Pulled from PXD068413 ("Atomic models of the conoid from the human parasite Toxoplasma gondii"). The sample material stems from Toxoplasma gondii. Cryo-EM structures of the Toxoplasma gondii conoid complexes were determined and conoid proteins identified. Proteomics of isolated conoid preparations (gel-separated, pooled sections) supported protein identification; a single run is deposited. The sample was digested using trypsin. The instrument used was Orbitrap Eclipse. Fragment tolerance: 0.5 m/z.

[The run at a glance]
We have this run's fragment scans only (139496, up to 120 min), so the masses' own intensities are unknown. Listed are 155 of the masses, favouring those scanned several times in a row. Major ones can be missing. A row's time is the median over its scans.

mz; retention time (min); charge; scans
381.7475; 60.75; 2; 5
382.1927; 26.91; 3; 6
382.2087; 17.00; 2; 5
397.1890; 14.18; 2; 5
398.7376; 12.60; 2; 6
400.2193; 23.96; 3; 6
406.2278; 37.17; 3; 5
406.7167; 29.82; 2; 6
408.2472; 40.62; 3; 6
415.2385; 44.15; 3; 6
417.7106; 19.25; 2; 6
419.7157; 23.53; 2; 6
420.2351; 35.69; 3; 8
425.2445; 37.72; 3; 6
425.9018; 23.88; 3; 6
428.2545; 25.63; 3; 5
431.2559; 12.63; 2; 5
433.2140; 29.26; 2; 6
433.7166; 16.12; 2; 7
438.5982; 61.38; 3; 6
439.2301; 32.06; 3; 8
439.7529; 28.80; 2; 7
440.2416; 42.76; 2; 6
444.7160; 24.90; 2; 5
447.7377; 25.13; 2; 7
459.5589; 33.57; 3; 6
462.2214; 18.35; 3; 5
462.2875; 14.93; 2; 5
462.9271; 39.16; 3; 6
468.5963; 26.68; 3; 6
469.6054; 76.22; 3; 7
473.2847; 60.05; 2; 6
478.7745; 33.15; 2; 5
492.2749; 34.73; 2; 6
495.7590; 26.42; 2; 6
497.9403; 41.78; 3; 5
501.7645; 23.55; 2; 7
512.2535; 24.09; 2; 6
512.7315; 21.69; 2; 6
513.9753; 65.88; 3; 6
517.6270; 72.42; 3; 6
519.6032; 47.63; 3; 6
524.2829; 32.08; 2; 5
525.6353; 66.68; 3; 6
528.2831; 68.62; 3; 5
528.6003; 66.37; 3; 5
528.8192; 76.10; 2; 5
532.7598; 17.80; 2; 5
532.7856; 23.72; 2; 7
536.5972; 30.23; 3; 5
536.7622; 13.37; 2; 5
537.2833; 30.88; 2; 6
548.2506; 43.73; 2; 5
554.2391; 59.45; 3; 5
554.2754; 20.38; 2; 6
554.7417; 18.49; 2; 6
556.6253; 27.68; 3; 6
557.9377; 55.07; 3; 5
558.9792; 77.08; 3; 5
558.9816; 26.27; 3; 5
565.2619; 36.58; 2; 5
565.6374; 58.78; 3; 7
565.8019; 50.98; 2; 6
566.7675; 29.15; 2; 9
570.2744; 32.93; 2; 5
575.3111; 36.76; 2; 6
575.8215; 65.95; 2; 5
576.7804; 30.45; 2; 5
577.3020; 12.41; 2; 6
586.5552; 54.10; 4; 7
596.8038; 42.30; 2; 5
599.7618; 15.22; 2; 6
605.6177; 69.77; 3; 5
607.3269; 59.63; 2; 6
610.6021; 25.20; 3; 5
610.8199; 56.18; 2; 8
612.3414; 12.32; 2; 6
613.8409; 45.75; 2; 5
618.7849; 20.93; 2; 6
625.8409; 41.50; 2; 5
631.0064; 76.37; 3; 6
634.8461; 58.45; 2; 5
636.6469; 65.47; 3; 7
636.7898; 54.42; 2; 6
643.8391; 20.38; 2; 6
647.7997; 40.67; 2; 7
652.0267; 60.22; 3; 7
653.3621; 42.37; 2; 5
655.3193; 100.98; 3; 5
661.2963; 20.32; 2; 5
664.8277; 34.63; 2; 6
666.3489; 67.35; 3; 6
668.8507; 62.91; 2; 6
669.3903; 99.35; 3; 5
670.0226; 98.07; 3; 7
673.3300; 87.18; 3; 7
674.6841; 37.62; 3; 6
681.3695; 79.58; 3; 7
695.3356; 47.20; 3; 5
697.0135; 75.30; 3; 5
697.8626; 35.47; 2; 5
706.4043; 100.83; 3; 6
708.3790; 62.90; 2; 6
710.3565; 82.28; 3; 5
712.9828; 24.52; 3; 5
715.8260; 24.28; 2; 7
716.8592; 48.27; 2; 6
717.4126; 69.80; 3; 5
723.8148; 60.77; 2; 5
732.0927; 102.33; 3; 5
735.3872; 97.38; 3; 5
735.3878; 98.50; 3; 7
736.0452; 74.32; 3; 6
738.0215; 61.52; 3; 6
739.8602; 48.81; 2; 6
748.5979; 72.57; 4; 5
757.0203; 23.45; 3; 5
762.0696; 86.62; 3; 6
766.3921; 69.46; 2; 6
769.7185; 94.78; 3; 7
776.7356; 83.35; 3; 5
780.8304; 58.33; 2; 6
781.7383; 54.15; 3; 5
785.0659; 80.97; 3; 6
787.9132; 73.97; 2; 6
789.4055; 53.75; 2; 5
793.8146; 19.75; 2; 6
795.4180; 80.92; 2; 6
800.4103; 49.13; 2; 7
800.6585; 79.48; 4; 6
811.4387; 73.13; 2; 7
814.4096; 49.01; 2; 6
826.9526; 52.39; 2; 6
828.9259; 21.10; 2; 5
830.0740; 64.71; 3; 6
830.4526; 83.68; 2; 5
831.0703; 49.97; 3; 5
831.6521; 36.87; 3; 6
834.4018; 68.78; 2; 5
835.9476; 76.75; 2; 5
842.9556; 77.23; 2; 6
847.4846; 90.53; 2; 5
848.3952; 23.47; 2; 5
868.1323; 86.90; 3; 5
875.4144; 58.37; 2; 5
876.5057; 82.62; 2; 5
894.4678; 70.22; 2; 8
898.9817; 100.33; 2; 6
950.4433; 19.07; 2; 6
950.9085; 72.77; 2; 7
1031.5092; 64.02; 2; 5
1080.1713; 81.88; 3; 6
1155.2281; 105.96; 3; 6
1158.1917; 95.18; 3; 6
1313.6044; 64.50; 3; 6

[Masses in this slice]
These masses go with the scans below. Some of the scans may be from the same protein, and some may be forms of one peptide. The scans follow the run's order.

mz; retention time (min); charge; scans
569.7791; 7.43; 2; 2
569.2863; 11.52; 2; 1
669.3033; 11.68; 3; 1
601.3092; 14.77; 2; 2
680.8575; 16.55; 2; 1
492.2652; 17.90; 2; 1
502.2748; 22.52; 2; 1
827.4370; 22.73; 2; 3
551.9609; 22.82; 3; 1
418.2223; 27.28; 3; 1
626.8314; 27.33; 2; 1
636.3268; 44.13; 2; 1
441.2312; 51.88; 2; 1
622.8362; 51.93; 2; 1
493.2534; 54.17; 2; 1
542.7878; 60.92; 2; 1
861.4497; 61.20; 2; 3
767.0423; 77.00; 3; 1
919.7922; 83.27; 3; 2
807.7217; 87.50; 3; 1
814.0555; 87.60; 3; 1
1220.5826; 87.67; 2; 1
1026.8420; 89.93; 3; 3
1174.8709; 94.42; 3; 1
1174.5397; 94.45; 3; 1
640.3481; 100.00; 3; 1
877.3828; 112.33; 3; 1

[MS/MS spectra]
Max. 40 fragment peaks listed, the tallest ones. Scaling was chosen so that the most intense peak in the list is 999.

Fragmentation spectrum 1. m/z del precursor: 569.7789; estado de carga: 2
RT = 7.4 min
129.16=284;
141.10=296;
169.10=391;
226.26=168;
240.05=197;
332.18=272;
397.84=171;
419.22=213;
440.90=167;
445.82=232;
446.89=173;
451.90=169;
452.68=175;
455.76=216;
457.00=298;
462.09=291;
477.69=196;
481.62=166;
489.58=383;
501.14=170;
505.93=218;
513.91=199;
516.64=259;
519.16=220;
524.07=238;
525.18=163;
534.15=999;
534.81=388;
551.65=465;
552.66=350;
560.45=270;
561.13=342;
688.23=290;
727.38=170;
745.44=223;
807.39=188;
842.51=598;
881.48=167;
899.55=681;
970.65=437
Fragment annotation: y4+ = 332.18, y6+ +SN(+0.98) = 534.15, y8+ +PG = 688.23, y9+ +G = 745.44, y10+ +P = 842.51, y11+ +G = 899.55, y12+ +A = 970.65, b2+ +AP = 169.10, b3+ +A = 240.05, b10+ = 807.39, y1-H2O+ = 129.16, y9-H2O+ = 727.38, y11-H2O+ = 881.48, a2+ = 141.10, prec-H2O++ = 561.13
Leading candidate: APAGPGPGSN(+0.98)GGAK (confidence 85%)
Source protein: Mitochondrial carrier superfamily protein (TGME49_293350, A0A125YWM7)

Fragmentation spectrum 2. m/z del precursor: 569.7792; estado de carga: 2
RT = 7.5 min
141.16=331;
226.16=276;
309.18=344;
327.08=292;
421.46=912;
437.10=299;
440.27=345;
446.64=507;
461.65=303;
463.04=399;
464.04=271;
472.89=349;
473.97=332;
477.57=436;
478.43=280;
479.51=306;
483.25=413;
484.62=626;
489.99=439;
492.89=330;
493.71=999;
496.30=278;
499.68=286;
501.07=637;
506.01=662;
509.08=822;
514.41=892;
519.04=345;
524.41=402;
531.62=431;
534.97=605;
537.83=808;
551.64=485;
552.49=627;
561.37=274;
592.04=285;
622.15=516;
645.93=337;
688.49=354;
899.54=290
Fragment annotation: none made
Leading candidate: not identified

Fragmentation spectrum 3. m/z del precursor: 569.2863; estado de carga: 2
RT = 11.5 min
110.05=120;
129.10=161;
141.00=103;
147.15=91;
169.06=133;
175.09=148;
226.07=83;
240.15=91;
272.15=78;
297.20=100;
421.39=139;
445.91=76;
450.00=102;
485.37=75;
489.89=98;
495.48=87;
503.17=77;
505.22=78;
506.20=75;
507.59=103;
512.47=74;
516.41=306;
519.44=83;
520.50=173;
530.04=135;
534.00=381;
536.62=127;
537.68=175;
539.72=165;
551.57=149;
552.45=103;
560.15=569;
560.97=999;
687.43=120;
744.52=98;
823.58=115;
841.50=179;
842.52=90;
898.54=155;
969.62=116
Fragment annotation: y1+ +K = 147.15, y8+ = 687.43, y9+ +G = 744.52, y10+ +P = 841.50, y10++ = 421.39, y11+ +G = 898.54, y11++ = 450.00, y12+ +A = 969.62, y12++ = 485.37, y13++ +P = 534.00, b2+ +AP = 169.06, b3+ +A = 240.15, b4+ +G = 297.20, y1-H2O+ = 129.10, y6-NH3+ = 516.41, y10-H2O+ = 823.58, prec-H2O++ = 560.15, y10+ isotope = 842.52
Leading candidate: APAGPGPGSNGGAK (confidence 99%)
Source protein: Mitochondrial carrier superfamily protein (TGME49_293350, A0A125YWM7)

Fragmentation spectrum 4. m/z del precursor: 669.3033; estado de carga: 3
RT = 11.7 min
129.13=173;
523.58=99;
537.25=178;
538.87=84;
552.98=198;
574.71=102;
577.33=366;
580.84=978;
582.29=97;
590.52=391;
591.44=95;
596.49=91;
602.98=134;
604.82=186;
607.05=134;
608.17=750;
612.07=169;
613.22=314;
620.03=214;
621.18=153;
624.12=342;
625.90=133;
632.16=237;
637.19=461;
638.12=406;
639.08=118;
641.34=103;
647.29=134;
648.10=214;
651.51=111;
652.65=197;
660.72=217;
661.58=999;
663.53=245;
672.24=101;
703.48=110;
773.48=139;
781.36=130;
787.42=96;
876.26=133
Fragment annotation: none made
Leading candidate: unidentified

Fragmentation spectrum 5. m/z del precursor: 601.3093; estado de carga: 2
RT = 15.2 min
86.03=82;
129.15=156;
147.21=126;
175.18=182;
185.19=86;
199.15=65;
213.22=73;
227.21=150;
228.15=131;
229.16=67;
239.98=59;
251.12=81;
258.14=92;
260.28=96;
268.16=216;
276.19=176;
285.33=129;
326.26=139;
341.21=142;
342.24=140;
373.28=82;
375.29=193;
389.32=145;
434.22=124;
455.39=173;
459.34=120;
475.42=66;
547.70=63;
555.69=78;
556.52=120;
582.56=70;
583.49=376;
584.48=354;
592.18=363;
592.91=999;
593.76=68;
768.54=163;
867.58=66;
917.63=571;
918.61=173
Fragment annotation: y1+ +R = 175.18, y3+ +VC(+57.02) = 434.22, y8+ = 917.63, y8++ = 459.34, b2+ +QR = 285.33, b7+ = 768.54, b8+ +V = 867.58, b2-NH3+ = 268.16, prec-H2O++ = 592.18, y8+ isotope = 918.61
Leading candidate: QRPSVAEVC(+57.02)R (confidence 90%)
Source protein: Mitochondrial carrier superfamily protein (TGME49_293350, A0A125YWM7)

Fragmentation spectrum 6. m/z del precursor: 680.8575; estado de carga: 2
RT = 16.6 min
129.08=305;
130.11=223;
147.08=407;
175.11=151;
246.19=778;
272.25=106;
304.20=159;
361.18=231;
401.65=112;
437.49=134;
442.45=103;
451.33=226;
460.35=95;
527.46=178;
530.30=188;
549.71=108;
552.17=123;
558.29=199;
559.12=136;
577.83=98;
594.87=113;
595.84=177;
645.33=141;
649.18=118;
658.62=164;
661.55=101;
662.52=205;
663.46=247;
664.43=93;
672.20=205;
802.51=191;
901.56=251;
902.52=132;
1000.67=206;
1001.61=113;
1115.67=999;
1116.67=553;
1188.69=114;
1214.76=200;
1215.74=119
Fragment annotation: y1+ +K = 147.08, y3+ +DV = 361.18, y4+ +V = 460.35, y10+ = 1188.69, y10++ = 594.87, b8+ = 901.56, b8++ = 451.33, b9+ +V = 1000.67, b10+ +D = 1115.67, b11+ +V = 1214.76, y1-H2O+ = 129.08, y2+ or a3+ = 246.19, y4-H2O+ or b8-H2O++ = 442.45, y7+ or b7+ = 802.51, prec-H2O++ = 672.20, b8+ isotope = 902.52, b9+ isotope = 1001.61, b10+ isotope = 1116.67, b11+ isotope = 1215.74
Leading candidate: TATREENVVDVK (confidence 99%)
Source protein: Mitochondrial carrier superfamily protein (TGME49_293350, A0A125YWM7)

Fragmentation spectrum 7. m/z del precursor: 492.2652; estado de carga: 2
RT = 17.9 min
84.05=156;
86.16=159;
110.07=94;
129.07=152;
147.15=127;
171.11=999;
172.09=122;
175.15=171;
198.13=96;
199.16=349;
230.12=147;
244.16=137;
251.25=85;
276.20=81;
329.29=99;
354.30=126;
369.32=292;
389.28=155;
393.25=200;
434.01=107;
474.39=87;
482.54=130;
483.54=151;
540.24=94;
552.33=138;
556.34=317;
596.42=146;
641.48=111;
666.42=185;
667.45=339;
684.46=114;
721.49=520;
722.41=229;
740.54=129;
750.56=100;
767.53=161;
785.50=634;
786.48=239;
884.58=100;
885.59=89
Fragment annotation: y1+ +K = 147.15, y3+ +M(+15.99)V = 393.25, y4+ +Y = 556.34, y5+ +Q = 684.46, y6+ +T = 785.50, y7+ +V = 884.58, b2+ +VV = 199.16, y1-H2O+ = 129.07, a2+ = 171.11, prec-H2O++ = 483.54, y6+ isotope = 786.48
Leading candidate: VVTQYM(+15.99)VK (confidence 99%)
Source protein: Transmembrane protein (TGME49_304500, A0A125YXJ4)

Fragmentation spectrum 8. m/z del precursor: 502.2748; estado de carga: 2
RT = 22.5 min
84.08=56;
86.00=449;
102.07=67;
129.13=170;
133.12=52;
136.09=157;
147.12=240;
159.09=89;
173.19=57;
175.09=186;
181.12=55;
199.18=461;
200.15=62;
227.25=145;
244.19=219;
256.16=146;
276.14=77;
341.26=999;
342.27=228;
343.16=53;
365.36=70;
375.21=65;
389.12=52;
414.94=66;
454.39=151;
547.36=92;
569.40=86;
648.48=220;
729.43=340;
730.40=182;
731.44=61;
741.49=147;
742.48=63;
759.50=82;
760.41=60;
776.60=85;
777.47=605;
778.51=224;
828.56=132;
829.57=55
Fragment annotation: y1+ +R = 175.09, y5+ = 547.36, y6+ +T = 648.48, y7+ +E = 777.47, b2+ +LI = 227.25, y7-H2O+ = 759.50, a2+ = 199.18, y7+ isotope = 778.51
Leading candidate: LIETSEVGR (confidence 75%)
Source protein: Transmembrane protein (TGME49_304500, A0A125YXJ4), if the peptide is right

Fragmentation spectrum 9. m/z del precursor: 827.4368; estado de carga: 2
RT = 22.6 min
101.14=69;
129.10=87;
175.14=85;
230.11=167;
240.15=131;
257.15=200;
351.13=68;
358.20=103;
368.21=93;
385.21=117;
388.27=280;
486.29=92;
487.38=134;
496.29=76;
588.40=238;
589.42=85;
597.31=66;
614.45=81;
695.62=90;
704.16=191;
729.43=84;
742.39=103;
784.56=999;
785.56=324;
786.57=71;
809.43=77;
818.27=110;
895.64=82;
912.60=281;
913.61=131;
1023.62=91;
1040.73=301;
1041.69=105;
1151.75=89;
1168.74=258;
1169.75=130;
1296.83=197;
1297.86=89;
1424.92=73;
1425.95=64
Fragment annotation: y1+ +R = 175.14, y4+ +GGV = 388.27, y5+ +V = 487.38, y6+ +T = 588.40, y8+ +PV = 784.56, y9+ +Q = 912.60, y10+ +Q = 1040.73, y11+ +Q = 1168.74, y12+ +Q = 1296.83, y13+ +Q = 1424.92, b2+ +TQ = 230.11, b3+ +Q = 358.20, b4+ +Q = 486.29, b5+ +Q = 614.45, b6+ +Q = 742.39, y2-NH3+ = 257.15, y9-NH3+ = 895.64, y10-NH3+ = 1023.62, y11-NH3+ = 1151.75, y13-H2O++ = 704.16, b5-NH3+ = 597.31, prec-H2O++ = 818.27, y6+ isotope = 589.42, y8+ isotope = 785.56, y9+ isotope = 913.61, y10+ isotope = 1041.69, y11+ isotope = 1169.75, y12+ isotope = 1297.86, y13+ isotope = 1425.95
Leading candidate: TQQQQQQPVTVGGVR (confidence 99%)
Source protein: Mitochondrial carrier superfamily protein (TGME49_293350, A0A125YWM7)

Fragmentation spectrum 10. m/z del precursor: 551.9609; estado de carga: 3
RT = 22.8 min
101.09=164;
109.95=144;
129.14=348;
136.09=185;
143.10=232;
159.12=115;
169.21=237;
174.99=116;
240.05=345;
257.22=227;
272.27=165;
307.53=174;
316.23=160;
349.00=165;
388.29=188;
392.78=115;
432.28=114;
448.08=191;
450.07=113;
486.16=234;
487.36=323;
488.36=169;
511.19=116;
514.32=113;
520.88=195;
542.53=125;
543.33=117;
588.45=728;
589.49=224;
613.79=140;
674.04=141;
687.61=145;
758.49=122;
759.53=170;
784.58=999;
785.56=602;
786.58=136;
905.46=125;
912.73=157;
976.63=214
The same neutral mass as scan 9, in a different charge state and at about the same time. The peaks in common include that scan's y4+, y5+, y6+, y8+ and y9+.
Fragment annotation: y4+ = 388.29, y5+ +V = 487.36, y6+ +T = 588.45, y7+ +V = 687.61, y8+ +P = 784.58, y8++ = 392.78, y9+ +Q = 912.73, y10++ +Q = 520.88, y2-NH3+ = 257.22, y6+ isotope = 589.49, y8+ isotope = 785.56
Leading candidate: TQQQQQQPVTVGGVR (confidence 99%)
Source protein: Mitochondrial carrier superfamily protein (TGME49_293350, A0A125YWM7)

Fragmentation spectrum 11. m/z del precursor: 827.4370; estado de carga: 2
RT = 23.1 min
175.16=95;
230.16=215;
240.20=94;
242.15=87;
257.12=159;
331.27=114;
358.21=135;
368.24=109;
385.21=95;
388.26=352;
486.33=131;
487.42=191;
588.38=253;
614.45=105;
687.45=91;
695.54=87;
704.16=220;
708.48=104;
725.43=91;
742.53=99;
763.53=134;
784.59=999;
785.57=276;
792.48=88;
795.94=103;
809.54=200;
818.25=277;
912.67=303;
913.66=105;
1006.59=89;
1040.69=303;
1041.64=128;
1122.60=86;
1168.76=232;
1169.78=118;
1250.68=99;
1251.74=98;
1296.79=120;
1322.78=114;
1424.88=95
Same precursor as scan 9. The peaks in common include scan 9's y5+, y6+, y8+, y9+, y10+, y11+, y12+ and y13+.
Fragment annotation: y1+ +R = 175.16, y3+ +GV = 331.27, y4+ +G = 388.26, y5+ +V = 487.42, y6+ +T = 588.38, y7+ +V = 687.45, y8+ +P = 784.59, y9+ +Q = 912.67, y10+ +Q = 1040.69, y11+ +Q = 1168.76, y12+ +Q = 1296.79, y13+ +Q = 1424.88, b2+ +TQ = 230.16, b3+ +Q = 358.21, b4+ +Q = 486.33, b5+ +Q = 614.45, b6+ +Q = 742.53, y13-H2O++ = 704.16, b6-NH3+ = 725.43, y8+ isotope = 785.57, y9+ isotope = 913.66, y10+ isotope = 1041.64, y11+ isotope = 1169.78
Leading candidate: TQQQQQQPVTVGGVR (confidence 99%)
Source protein: Mitochondrial carrier superfamily protein (TGME49_293350, A0A125YWM7)

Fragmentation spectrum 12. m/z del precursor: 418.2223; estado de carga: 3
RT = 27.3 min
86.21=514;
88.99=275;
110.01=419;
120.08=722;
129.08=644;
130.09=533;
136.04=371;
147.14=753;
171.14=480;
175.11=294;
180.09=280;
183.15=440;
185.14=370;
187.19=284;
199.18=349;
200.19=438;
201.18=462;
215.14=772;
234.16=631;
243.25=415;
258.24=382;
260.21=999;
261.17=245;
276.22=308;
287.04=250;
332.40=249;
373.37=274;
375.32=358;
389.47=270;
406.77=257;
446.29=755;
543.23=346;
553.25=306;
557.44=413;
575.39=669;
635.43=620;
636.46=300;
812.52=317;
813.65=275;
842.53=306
Fragment annotation: y1+ +K = 147.14, y2+ +L = 260.21, y7+ = 812.52, y7++ = 406.77, b2+ +LE = 243.25, y1-H2O+ = 129.08, a2+ = 215.14, imm L/I = 86.21, imm H = 110.01
Leading candidate: LEVVDDNHALK (confidence 99%)
Source protein: Transmembrane protein (TGME49_304500, A0A125YXJ4)

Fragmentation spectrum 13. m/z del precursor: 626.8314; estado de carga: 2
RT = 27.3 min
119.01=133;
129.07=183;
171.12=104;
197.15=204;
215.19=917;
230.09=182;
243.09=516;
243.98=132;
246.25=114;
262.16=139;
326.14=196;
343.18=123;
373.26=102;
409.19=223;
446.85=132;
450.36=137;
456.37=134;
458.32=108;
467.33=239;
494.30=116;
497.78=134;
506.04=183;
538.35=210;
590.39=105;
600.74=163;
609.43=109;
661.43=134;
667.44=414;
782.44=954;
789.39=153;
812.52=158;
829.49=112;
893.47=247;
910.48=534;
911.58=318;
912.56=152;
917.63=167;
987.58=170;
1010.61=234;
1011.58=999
Fragment annotation: y7+ = 812.52, y8+ +V = 911.58, y8++ = 456.37, y9+ +V = 1010.61, y9++ = 506.04, b2+ +LE = 243.09, y1-H2O+ = 129.07, y4-H2O+ = 450.36, y8-H2O+ = 893.47, b5-H2O+ = 538.35, a2+ = 215.19, y8+ isotope = 912.56
Leading candidate: LEVVDDNHALK (confidence 90%)
Source protein: Transmembrane protein (TGME49_304500, A0A125YXJ4)

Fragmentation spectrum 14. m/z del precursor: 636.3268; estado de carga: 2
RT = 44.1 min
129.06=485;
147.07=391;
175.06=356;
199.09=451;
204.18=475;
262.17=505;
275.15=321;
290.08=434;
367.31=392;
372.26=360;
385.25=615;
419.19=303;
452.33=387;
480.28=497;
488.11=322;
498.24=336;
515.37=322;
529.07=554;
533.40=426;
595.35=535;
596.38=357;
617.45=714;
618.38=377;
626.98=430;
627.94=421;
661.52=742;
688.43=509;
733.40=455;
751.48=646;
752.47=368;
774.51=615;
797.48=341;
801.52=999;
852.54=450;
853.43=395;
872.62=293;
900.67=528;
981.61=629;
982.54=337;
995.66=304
Fragment annotation: y1+ +K = 147.07, y2+ +G = 204.18, y3+ +A = 275.15, y5+ +EE = 533.40, y6+ +K = 661.52, y7+ +L = 774.51, y9++ +SL = 488.11, b4+ = 385.25, b5+ +L = 498.24, b5-H2O+ = 480.28
Leading candidate: (-17.03)-QADSLLKEEAGK (confidence 99%)
Source protein: Preprotein translocase subunit Sec66 (TGME49_224960, S8F0K5)

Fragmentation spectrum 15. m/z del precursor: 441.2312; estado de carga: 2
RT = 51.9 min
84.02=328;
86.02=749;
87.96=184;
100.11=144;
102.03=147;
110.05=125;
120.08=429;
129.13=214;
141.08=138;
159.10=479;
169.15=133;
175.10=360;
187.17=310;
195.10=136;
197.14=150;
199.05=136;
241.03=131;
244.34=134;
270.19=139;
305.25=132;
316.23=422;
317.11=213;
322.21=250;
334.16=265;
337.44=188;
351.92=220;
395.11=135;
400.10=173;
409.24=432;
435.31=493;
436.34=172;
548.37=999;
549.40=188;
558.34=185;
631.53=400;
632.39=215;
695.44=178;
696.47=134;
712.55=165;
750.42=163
Fragment annotation: y1+ +R = 175.10, y2+ +F = 322.21, y3+ +L = 435.31, y4+ +L = 548.37, y5+ +M(+15.99) = 695.44, b2+ +DA = 187.17, b3+ +M(+15.99) = 334.16, y2-NH3+ = 305.25, b2-H2O+ = 169.15, a2+ = 159.10, imm L/I = 86.02, imm F = 120.08, y3+ isotope = 436.34, y4+ isotope = 549.40
Leading candidate: DAM(+15.99)LLFR (confidence 99%)
Source protein: Preprotein translocase subunit Sec66 (TGME49_224960, S8F0K5)

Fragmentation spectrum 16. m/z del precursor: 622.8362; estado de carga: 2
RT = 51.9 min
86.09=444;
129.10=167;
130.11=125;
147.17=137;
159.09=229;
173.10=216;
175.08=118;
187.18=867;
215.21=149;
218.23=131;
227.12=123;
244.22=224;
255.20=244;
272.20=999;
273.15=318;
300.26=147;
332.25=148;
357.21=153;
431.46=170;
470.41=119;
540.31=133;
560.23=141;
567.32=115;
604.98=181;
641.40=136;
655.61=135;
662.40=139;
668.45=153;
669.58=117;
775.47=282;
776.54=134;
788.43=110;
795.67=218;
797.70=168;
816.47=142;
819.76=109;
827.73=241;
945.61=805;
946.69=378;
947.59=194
Fragment annotation: y1+ +K = 147.17, y2+ +A = 218.23, y3+ +N = 332.25, y4+ +V = 431.46, y5+ +E = 560.23, y7+ +SQ = 775.47, y9+ +GL = 945.61, b2+ +WI = 300.26, b3+ +G = 357.21, b4+ +L = 470.41, y1-H2O+ = 129.10, b6-NH3+ = 668.45, a2+ = 272.20, imm L/I = 86.09, y7+ isotope = 776.54, y9+ isotope = 946.69
Leading candidate: WIGLSQEVNAK (confidence 99%)
Source protein: Preprotein translocase subunit Sec66 (TGME49_224960, S8F0K5)

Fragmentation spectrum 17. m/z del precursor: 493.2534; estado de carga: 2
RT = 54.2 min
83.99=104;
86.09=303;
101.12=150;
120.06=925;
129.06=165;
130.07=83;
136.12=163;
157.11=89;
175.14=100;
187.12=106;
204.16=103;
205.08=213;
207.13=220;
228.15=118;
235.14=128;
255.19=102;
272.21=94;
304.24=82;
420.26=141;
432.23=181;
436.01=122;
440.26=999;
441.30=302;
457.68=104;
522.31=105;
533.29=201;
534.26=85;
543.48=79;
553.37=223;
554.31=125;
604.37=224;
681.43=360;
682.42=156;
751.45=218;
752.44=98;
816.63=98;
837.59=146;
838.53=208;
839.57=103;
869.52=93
Fragment annotation: y2+ +GK = 204.16, y4+ +SE = 420.26, y5+ +L = 533.29, y6+ +A = 604.37, y7+ +F = 751.45, y8+ +S = 838.53, b2+ +FS = 235.14, y1-H2O+ = 129.06, y2-NH3+ = 187.12, a2+ = 207.13, imm L/I = 86.09, y5+ isotope = 534.26, y7+ isotope = 752.44, y8+ isotope = 839.57
Leading candidate: FSFALSEGK (confidence 99%)
Source protein: Mitochondrial carrier superfamily protein (TGME49_293350, A0A125YWM7)

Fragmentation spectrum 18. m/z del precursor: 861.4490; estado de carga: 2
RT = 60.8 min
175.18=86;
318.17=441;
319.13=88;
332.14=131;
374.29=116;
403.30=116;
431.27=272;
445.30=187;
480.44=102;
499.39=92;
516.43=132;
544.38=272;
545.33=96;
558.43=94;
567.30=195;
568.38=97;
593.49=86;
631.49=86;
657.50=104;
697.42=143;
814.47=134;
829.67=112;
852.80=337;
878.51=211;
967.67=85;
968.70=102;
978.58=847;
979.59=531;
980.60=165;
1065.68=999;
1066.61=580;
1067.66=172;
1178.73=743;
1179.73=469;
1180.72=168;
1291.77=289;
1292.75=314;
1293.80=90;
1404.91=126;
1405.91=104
Fragment annotation: y1+ +R = 175.18, y4+ +QYT = 567.30, y8+ = 978.58, y9+ +S = 1065.68, y10+ +L = 1178.73, y11+ +L = 1291.77, y12+ +I = 1404.91, b3+ +VAM(+15.99) = 318.17, b4+ +I = 431.27, b5+ +L = 544.38, b6+ +L = 657.50, a4+ = 403.30, a5+ = 516.43, prec-H2O++ = 852.80, b5+ isotope = 545.33, y4+ isotope = 568.38, y8+ isotope = 979.59, y9+ isotope = 1066.61, y10+ isotope = 1179.73, y12+ isotope = 1405.91
Leading candidate: VAM(+15.99)ILLSPAQDQYTR (confidence 99%)
Source protein: Transmembrane protein (TGME49_304500, A0A125YXJ4)

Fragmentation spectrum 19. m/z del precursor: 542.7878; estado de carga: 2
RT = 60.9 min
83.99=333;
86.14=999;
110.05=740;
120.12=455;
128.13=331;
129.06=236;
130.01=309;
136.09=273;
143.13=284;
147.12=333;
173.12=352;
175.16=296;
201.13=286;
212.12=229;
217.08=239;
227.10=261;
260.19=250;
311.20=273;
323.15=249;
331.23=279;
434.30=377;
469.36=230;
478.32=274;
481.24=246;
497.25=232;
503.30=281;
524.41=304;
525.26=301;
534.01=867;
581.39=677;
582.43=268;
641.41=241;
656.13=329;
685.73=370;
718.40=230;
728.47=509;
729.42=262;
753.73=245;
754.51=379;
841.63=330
Fragment annotation: y1+ +K = 147.12, y2+ +L = 260.19, y3+ +A = 331.23, y4+ +F = 478.32, y5+ +Y = 641.41, y6+ +S = 728.47, y7+ +I = 841.63, b6+ = 754.51, b2-NH3+ = 227.10, prec-H2O++ = 534.01, imm L/I = 86.14, imm F = 120.12, imm Y = 136.09, y6+ isotope = 729.42
Leading candidate: QDISYFALK (confidence 99%)
Source protein: Mitochondrial carrier superfamily protein (TGME49_293350, A0A125YWM7)

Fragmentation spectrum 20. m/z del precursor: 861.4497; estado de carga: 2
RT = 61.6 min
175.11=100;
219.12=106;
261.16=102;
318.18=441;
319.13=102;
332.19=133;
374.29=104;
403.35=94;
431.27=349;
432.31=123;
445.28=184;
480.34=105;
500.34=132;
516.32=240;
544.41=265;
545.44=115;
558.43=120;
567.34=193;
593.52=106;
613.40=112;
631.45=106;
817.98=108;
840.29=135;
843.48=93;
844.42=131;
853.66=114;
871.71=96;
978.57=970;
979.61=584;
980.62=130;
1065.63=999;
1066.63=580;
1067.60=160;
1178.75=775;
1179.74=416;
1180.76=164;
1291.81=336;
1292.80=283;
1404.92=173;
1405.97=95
Same precursor as scan 18. Shared peaks include that scan's b5+, y1+, y4+, y8+, y9+, y10+, y11+ and y12+.
Fragment annotation: y1+ +R = 175.11, y4+ +QYT = 567.34, y8+ = 978.57, y9+ +S = 1065.63, y10+ +L = 1178.75, y11+ +L = 1291.81, y12+ +I = 1404.92, b3+ +VAM(+15.99) = 318.18, b4+ +I = 431.27, b5+ +L = 544.41, a4+ = 403.35, a5+ = 516.32, b4+ isotope = 432.31, b5+ isotope = 545.44, y8+ isotope = 979.61, y9+ isotope = 1066.63, y10+ isotope = 1179.74, y11+ isotope = 1292.80, y12+ isotope = 1405.97
Leading candidate: VAM(+15.99)ILLSPAQDQYTR (confidence 99%)
Source protein: Transmembrane protein (TGME49_304500, A0A125YXJ4)

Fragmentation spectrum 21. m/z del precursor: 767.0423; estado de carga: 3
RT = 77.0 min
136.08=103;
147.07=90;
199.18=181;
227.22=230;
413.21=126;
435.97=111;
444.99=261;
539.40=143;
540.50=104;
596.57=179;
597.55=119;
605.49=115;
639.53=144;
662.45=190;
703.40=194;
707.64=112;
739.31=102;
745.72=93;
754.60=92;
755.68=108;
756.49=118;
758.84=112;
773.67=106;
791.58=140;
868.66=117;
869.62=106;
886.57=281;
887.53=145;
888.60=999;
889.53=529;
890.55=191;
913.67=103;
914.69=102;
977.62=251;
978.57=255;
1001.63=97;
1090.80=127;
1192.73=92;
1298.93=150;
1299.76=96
Fragment annotation: y5+ = 662.45, y6+ +E = 791.58, y7+ +P = 888.60, y7++ = 444.99, y8+ +L = 1001.63, y12++ = 707.64, b8+ = 886.57, b17++ = 913.67, b7-NH3+ = 756.49, b8+ isotope = 887.53, y7+ isotope = 889.53
Leading candidate: VDKDAEDLPEGELPETSWLR (confidence 90%)
Source protein: Preprotein translocase subunit Sec66 (TGME49_224960, S8F0K5)

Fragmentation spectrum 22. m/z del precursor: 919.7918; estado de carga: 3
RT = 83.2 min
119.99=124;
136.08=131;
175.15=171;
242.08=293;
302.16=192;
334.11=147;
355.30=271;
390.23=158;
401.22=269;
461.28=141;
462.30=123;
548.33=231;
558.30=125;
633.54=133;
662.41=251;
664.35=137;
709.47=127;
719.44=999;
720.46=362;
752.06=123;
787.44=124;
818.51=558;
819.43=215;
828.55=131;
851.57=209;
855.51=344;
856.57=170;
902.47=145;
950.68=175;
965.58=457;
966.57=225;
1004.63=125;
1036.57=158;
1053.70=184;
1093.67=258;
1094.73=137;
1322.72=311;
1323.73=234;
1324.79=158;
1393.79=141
Fragment annotation: y1+ +R = 175.15, y4+ +GAS = 390.23, y5+ +A = 461.28, y6+ +S = 548.33, y7+ +N = 662.41, y8+ +G = 719.44, y9+ +V = 818.51, y10+ +F = 965.58, y11+ +A = 1036.57, y12+ +G = 1093.67, y14++ +GD = 633.54, y16+ +AG = 1393.79, b3+ +IQL = 355.30, b7+ = 851.57, b8+ +V = 950.68, b5-NH3+ = 558.30, b9-NH3+ = 1004.63, y15+ or y27++ = 1322.72, imm Y = 136.08, y8+ isotope = 720.46, y9+ isotope = 819.43, y10+ isotope = 966.57, y12+ isotope = 1094.73
Leading candidate: IQLYGLYVAQQSAGGDGAFVGNSAGASR (confidence 99%)
Source protein: Mitochondrial carrier superfamily protein (TGME49_293350, A0A125YWM7)

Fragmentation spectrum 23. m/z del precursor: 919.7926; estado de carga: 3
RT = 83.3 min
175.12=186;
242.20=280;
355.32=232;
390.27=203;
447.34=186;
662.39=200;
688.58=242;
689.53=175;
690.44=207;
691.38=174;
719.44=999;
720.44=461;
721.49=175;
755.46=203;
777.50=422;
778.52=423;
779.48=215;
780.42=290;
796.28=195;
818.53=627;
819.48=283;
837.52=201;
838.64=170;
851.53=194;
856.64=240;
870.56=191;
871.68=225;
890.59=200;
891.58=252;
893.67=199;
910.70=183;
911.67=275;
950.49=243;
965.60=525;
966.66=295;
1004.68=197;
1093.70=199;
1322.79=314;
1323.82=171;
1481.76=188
Same precursor as scan 22 and at about the same time. Shared peaks include scan 22's b8+, y1+, y4+, y7+, y8+, y9+, y10+ and y12+.
Fragment annotation: y1+ +R = 175.12, y4+ +GAS = 390.27, y7+ +NSA = 662.39, y8+ +G = 719.44, y9+ +V = 818.53, y10+ +F = 965.60, y12+ +GA = 1093.70, b2+ +IQ = 242.20, b3+ +L = 355.32, b7+ = 851.53, b8+ +V = 950.49, b9-NH3+ = 1004.68, b6+ or y16-H2O++ = 688.58, y27++ or y15+ = 1322.79, y8+ isotope = 720.44, y9+ isotope = 819.48, y10+ isotope = 966.66
Leading candidate: IQLYGLYVAQQSAGGDGAFVGNSAGASR (confidence 90%)
Source protein: Mitochondrial carrier superfamily protein (TGME49_293350, A0A125YWM7)

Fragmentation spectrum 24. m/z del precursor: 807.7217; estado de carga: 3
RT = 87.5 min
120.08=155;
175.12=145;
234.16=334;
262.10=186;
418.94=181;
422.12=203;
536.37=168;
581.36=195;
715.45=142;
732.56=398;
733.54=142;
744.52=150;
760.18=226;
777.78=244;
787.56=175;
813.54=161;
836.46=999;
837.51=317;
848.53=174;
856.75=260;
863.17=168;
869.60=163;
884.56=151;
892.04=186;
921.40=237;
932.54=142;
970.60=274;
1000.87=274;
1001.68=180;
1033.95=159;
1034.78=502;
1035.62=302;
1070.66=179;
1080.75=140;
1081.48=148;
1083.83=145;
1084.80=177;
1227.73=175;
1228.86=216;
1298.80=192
Fragment annotation: y1+ +R = 175.12, y6+ = 732.56, y7+ +H = 869.60, y8+ +T = 970.60, y11+ +SAV = 1227.73, y12+ +A = 1298.80, y15++ +AAL = 777.78, y17++ +SA = 856.75, y18++ +A = 892.04, y20++ +C(+57.02)G = 1000.87, y21++ +C(+57.02) = 1080.75, b2+ +NF = 262.10, b3+ +C(+57.02) = 422.12, y6-NH3+ = 715.45, b9-H2O+ = 921.40, b17-H2O++ = 836.46, a2+ = 234.16, imm F = 120.08, y6+ isotope = 733.54
Leading candidate: NFC(+57.02)C(+57.02)GASAAALASAVTHPFDVVR (confidence 99%)
Source protein: Mitochondrial carrier superfamily protein (TGME49_293350, A0A125YWM7)

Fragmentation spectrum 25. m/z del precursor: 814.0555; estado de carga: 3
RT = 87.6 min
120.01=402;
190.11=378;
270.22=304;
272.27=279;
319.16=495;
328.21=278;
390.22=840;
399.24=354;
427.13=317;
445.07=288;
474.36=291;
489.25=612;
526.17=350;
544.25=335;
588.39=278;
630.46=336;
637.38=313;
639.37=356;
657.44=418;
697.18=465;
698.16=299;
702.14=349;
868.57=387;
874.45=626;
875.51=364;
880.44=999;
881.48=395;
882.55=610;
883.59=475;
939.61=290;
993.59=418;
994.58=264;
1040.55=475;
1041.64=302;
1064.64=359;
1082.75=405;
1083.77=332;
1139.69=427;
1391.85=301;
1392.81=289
Fragment annotation: y4+ = 474.36, y5+ +Y = 637.38, y7+ +NE = 880.44, y8+ +I = 993.59, y9+ +A = 1064.64, y12+ +PTE = 1391.85, b4+ = 445.07, b5+ +V = 544.25, b6+ +L = 657.44, y3-NH3+ = 328.21, y10-H2O++ = 588.39, imm F = 120.01, y7+ isotope = 881.48, y8+ isotope = 994.58, y12+ isotope = 1392.81
Leading candidate: EAEDVLSFSAPTEAINEYEVAR (confidence 90%)
Source protein: Preprotein translocase subunit Sec66 (TGME49_224960, S8F0K5)

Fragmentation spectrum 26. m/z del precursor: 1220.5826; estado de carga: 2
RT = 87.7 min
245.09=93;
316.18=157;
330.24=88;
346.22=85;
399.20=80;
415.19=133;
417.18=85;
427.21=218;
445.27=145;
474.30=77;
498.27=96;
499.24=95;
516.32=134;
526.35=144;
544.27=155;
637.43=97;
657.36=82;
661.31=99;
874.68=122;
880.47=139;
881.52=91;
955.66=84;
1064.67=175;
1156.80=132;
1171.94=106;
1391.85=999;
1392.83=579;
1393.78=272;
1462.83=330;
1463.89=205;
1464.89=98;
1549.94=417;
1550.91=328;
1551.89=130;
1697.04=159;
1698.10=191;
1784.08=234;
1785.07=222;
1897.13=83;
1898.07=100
The same neutral mass as scan 25, at another charge and at about the same time. Recurring here: that scan's b4+, b5+, b6+, y4+, y5+, y7+, y9+ and y12+.
Fragment annotation: y4+ = 474.30, y5+ +Y = 637.43, y7+ +NE = 880.47, y9+ +AI = 1064.67, y12+ +PTE = 1391.85, y13+ +A = 1462.83, y14+ +S = 1549.94, y15+ +F = 1697.04, y16+ +S = 1784.08, y17+ +L = 1897.13, b3+ +EAE = 330.24, b4+ +D = 445.27, b5+ +V = 544.27, b6+ +L = 657.36, b4-H2O+ = 427.21, b5-H2O+ = 526.35, a4+ = 417.18, a5+ = 516.32, y7+ isotope = 881.52, y12+ isotope = 1392.83, y13+ isotope = 1463.89, y14+ isotope = 1550.91, y15+ isotope = 1698.10, y16+ isotope = 1785.07, y17+ isotope = 1898.07
Leading candidate: EAEDVLSFSAPTEAINEYEVAR (confidence 99%)
Source protein: Preprotein translocase subunit Sec66 (TGME49_224960, S8F0K5)

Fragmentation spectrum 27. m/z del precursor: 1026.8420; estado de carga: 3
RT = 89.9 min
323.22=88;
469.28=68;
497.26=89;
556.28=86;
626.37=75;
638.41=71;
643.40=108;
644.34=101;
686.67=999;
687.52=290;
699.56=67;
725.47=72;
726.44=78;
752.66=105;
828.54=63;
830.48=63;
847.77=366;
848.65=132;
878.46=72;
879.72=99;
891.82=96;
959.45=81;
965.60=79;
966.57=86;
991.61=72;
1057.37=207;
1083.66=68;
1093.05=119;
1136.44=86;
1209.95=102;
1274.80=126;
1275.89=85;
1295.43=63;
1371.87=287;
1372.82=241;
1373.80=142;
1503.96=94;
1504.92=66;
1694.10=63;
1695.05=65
Fragment annotation: y7+ = 643.40, y9+ +NA = 828.54, y10+ +Y = 991.61, y12+ +PW = 1274.80, y13+ +P = 1371.87, y13++ = 686.67, y17+ = 1694.10, y17++ = 847.77, b8+ = 830.48, b7-H2O+ = 725.47, b7-NH3+ = 726.44, y12+ isotope = 1275.89, y13+ isotope = 1372.82, y17+ isotope = 1695.05
Leading candidate: EVNAETVSPIEESPGPAPPWYNAAVGAVAR (confidence 90%)
Source protein: Mitochondrial carrier superfamily protein (TGME49_293350, A0A125YWM7)

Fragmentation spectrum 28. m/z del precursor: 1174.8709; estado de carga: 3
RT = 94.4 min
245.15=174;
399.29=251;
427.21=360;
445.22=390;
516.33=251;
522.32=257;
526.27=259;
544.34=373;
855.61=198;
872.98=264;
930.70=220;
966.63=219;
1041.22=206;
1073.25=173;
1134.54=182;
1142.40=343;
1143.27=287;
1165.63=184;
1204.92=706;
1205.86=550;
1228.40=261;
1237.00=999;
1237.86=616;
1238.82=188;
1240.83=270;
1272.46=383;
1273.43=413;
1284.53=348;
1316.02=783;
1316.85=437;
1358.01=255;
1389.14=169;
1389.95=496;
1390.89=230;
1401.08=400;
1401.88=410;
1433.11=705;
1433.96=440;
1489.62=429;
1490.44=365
Fragment annotation: y4+ = 522.32, y7+ +AFD = 855.61, y18++ = 1073.25, y21++ +PTE = 1237.00, y22++ +A = 1272.46, y23++ +S = 1316.02, y24++ +F = 1389.95, y25++ +S = 1433.11, y26++ +L = 1489.62, b4+ = 445.22, b5+ +V = 544.34, b4-H2O+ = 427.21, b5-H2O+ = 526.27, y21-H2O++ or y21-NH3++ = 1228.40
Leading candidate: EAEDVLSFSAPTEAIN(+0.98)EYEVAREDAFDEM(+15.99)VK as its M+1 isotope (confidence 70%) / EAEDVLSFSAPTEAINEYEVAREDAFDEM(+15.99)VK as its M+2 isotope (confidence 20%)
Source protein: Preprotein translocase subunit Sec66 (TGME49_224960, S8F0K5)

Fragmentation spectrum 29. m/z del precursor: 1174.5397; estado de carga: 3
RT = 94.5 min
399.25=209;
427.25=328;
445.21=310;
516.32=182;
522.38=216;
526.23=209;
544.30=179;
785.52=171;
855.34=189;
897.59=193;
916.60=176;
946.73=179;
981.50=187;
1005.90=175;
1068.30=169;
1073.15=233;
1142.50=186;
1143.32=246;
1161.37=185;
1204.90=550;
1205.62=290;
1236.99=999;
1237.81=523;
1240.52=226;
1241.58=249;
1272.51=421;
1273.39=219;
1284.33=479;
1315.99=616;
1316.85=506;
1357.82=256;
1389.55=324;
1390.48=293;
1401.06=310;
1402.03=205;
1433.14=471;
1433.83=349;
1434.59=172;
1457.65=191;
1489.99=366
Fragment annotation: y4+ = 522.38, y7+ +AFD = 855.34, y16++ = 981.50, y21++ = 1236.99, y22++ +A = 1272.51, y23++ +S = 1315.99, y24++ +F = 1389.55, y25++ +S = 1433.14, y26++ +L = 1489.99, b4+ = 445.21, b5+ +V = 544.30, b5-H2O+ = 526.23
Leading candidate: EAEDVLSFSAPTEAIN(+0.98)EYEVAREDAFDEM(+15.99)VK (confidence 85%)
Source protein: Preprotein translocase subunit Sec66 (TGME49_224960, S8F0K5)

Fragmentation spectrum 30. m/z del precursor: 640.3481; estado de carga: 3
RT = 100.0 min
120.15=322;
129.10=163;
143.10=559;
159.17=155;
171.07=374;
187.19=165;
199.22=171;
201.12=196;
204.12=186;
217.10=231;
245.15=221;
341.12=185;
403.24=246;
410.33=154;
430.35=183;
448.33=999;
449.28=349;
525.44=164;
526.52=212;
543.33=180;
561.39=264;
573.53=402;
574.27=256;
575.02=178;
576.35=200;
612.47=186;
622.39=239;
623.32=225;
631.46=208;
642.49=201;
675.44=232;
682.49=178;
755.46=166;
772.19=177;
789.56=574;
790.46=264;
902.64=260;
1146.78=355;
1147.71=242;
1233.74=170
Fragment annotation: y2+ +GK = 204.12, y4+ +PF = 448.33, y5+ +L = 561.39, y6+ +N = 675.44, y7+ +N = 789.56, y8+ +I = 902.64, y9++ +F = 525.44, y10+ +P = 1146.78, y10++ = 574.27, y11+ +S = 1233.74, b2+ +AV = 171.07, b6+ = 573.53, y1-H2O+ = 129.10, y2-NH3+ = 187.19, y5-H2O+ = 543.33, y14-H2O++ = 772.19, b8-H2O+ = 755.46, a2+ = 143.10, y4-H2O+ or a5+ = 430.35, imm F = 120.15, y4+ isotope = 449.28, y7+ isotope = 790.46, y10+ isotope = 1147.71
Leading candidate: AVTSVDISPFINNLPFGK (confidence 99%)
Source protein: ATPase, putative (TGME49_255350, S8F6L0)

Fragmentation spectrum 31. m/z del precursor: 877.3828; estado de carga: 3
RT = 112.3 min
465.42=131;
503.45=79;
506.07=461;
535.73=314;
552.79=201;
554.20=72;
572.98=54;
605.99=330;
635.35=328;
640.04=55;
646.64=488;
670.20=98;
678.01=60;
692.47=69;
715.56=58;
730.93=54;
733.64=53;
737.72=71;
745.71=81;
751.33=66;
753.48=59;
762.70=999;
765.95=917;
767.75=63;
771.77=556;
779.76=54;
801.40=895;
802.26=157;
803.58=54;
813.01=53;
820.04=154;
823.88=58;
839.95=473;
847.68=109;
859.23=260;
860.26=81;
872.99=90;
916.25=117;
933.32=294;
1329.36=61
Fragment annotation: none made
Leading candidate: no confident match

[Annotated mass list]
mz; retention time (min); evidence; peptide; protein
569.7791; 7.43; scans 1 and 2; APAGPGPGSN(+0.98)GGAK; Mitochondrial carrier superfamily protein (A0A125YWM7)
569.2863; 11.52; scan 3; APAGPGPGSNGGAK; Mitochondrial carrier superfamily protein (A0A125YWM7)
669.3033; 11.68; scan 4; unlabelled; -
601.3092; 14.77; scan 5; QRPSVAEVC(+57.02)R; Mitochondrial carrier superfamily protein (A0A125YWM7)
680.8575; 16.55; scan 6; TATREENVVDVK; Mitochondrial carrier superfamily protein (A0A125YWM7)
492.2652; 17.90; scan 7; VVTQYM(+15.99)VK; Transmembrane protein (A0A125YXJ4)
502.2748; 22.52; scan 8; LIETSEVGR (uncertain); Transmembrane protein (A0A125YXJ4), if the peptide is right
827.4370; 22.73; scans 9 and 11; TQQQQQQPVTVGGVR; Mitochondrial carrier superfamily protein (A0A125YWM7)
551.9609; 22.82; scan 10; TQQQQQQPVTVGGVR; Mitochondrial carrier superfamily protein (A0A125YWM7)
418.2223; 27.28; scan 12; LEVVDDNHALK; Transmembrane protein (A0A125YXJ4)
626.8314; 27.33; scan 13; LEVVDDNHALK; Transmembrane protein (A0A125YXJ4)
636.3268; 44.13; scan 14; (-17.03)-QADSLLKEEAGK; Preprotein translocase subunit Sec66 (S8F0K5)
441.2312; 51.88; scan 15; DAM(+15.99)LLFR; Preprotein translocase subunit Sec66 (S8F0K5)
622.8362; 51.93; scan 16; WIGLSQEVNAK; Preprotein translocase subunit Sec66 (S8F0K5)
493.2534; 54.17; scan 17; FSFALSEGK; Mitochondrial carrier superfamily protein (A0A125YWM7)
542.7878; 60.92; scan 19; QDISYFALK; Mitochondrial carrier superfamily protein (A0A125YWM7)
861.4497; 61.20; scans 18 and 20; VAM(+15.99)ILLSPAQDQYTR; Transmembrane protein (A0A125YXJ4)
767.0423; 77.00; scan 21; VDKDAEDLPEGELPETSWLR; Preprotein translocase subunit Sec66 (S8F0K5)
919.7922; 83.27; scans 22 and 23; IQLYGLYVAQQSAGGDGAFVGNSAGASR; Mitochondrial carrier superfamily protein (A0A125YWM7)
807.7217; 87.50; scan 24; NFC(+57.02)C(+57.02)GASAAALASAVTHPFDVVR; Mitochondrial carrier superfamily protein (A0A125YWM7)
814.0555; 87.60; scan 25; EAEDVLSFSAPTEAINEYEVAR; Preprotein translocase subunit Sec66 (S8F0K5)
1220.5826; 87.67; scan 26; EAEDVLSFSAPTEAINEYEVAR; Preprotein translocase subunit Sec66 (S8F0K5)
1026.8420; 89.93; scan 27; EVNAETVSPIEESPGPAPPWYNAAVGAVAR; Mitochondrial carrier superfamily protein (A0A125YWM7)
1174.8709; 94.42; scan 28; EAEDVLSFSAPTEAIN(+0.98)EYEVAREDAFDEM(+15.99)VK as its M+1 isotope (uncertain); Preprotein translocase subunit Sec66 (S8F0K5)
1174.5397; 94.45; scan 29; EAEDVLSFSAPTEAIN(+0.98)EYEVAREDAFDEM(+15.99)VK; Preprotein translocase subunit Sec66 (S8F0K5)
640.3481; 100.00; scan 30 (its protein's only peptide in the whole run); AVTSVDISPFINNLPFGK; ATPase, putative (S8F6L0) (rests on one peptide)
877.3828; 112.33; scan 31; unlabelled; -

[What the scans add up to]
- Scans 1, 3, 5, 6, 9, 10, 11, 17, 19, 22, 23, 24 and 27: 9 peptides of Mitochondrial carrier superfamily protein (TGME49_293350, A0A125YWM7). These scans cover residues 179-203, 261-269, 297-308, 371-400, 482-513 and 516-557 of its 611 residues.
- Scans 7, 12, 13, 18 and 20: 3 peptides of Transmembrane protein (TGME49_304500, A0A125YXJ4). These scans cover residues 94-101, 137-151 and 197-207 of its 262 residues. Scan 8 may belong here too.
- Scans 14, 15, 16, 21, 25, 26, 28 and 29: 6 peptides of Preprotein translocase subunit Sec66 (TGME49_224960, S8F0K5). These scans cover residues 42-72, 76-95, 120-130, 179-185 and 229-240 of its 247 residues.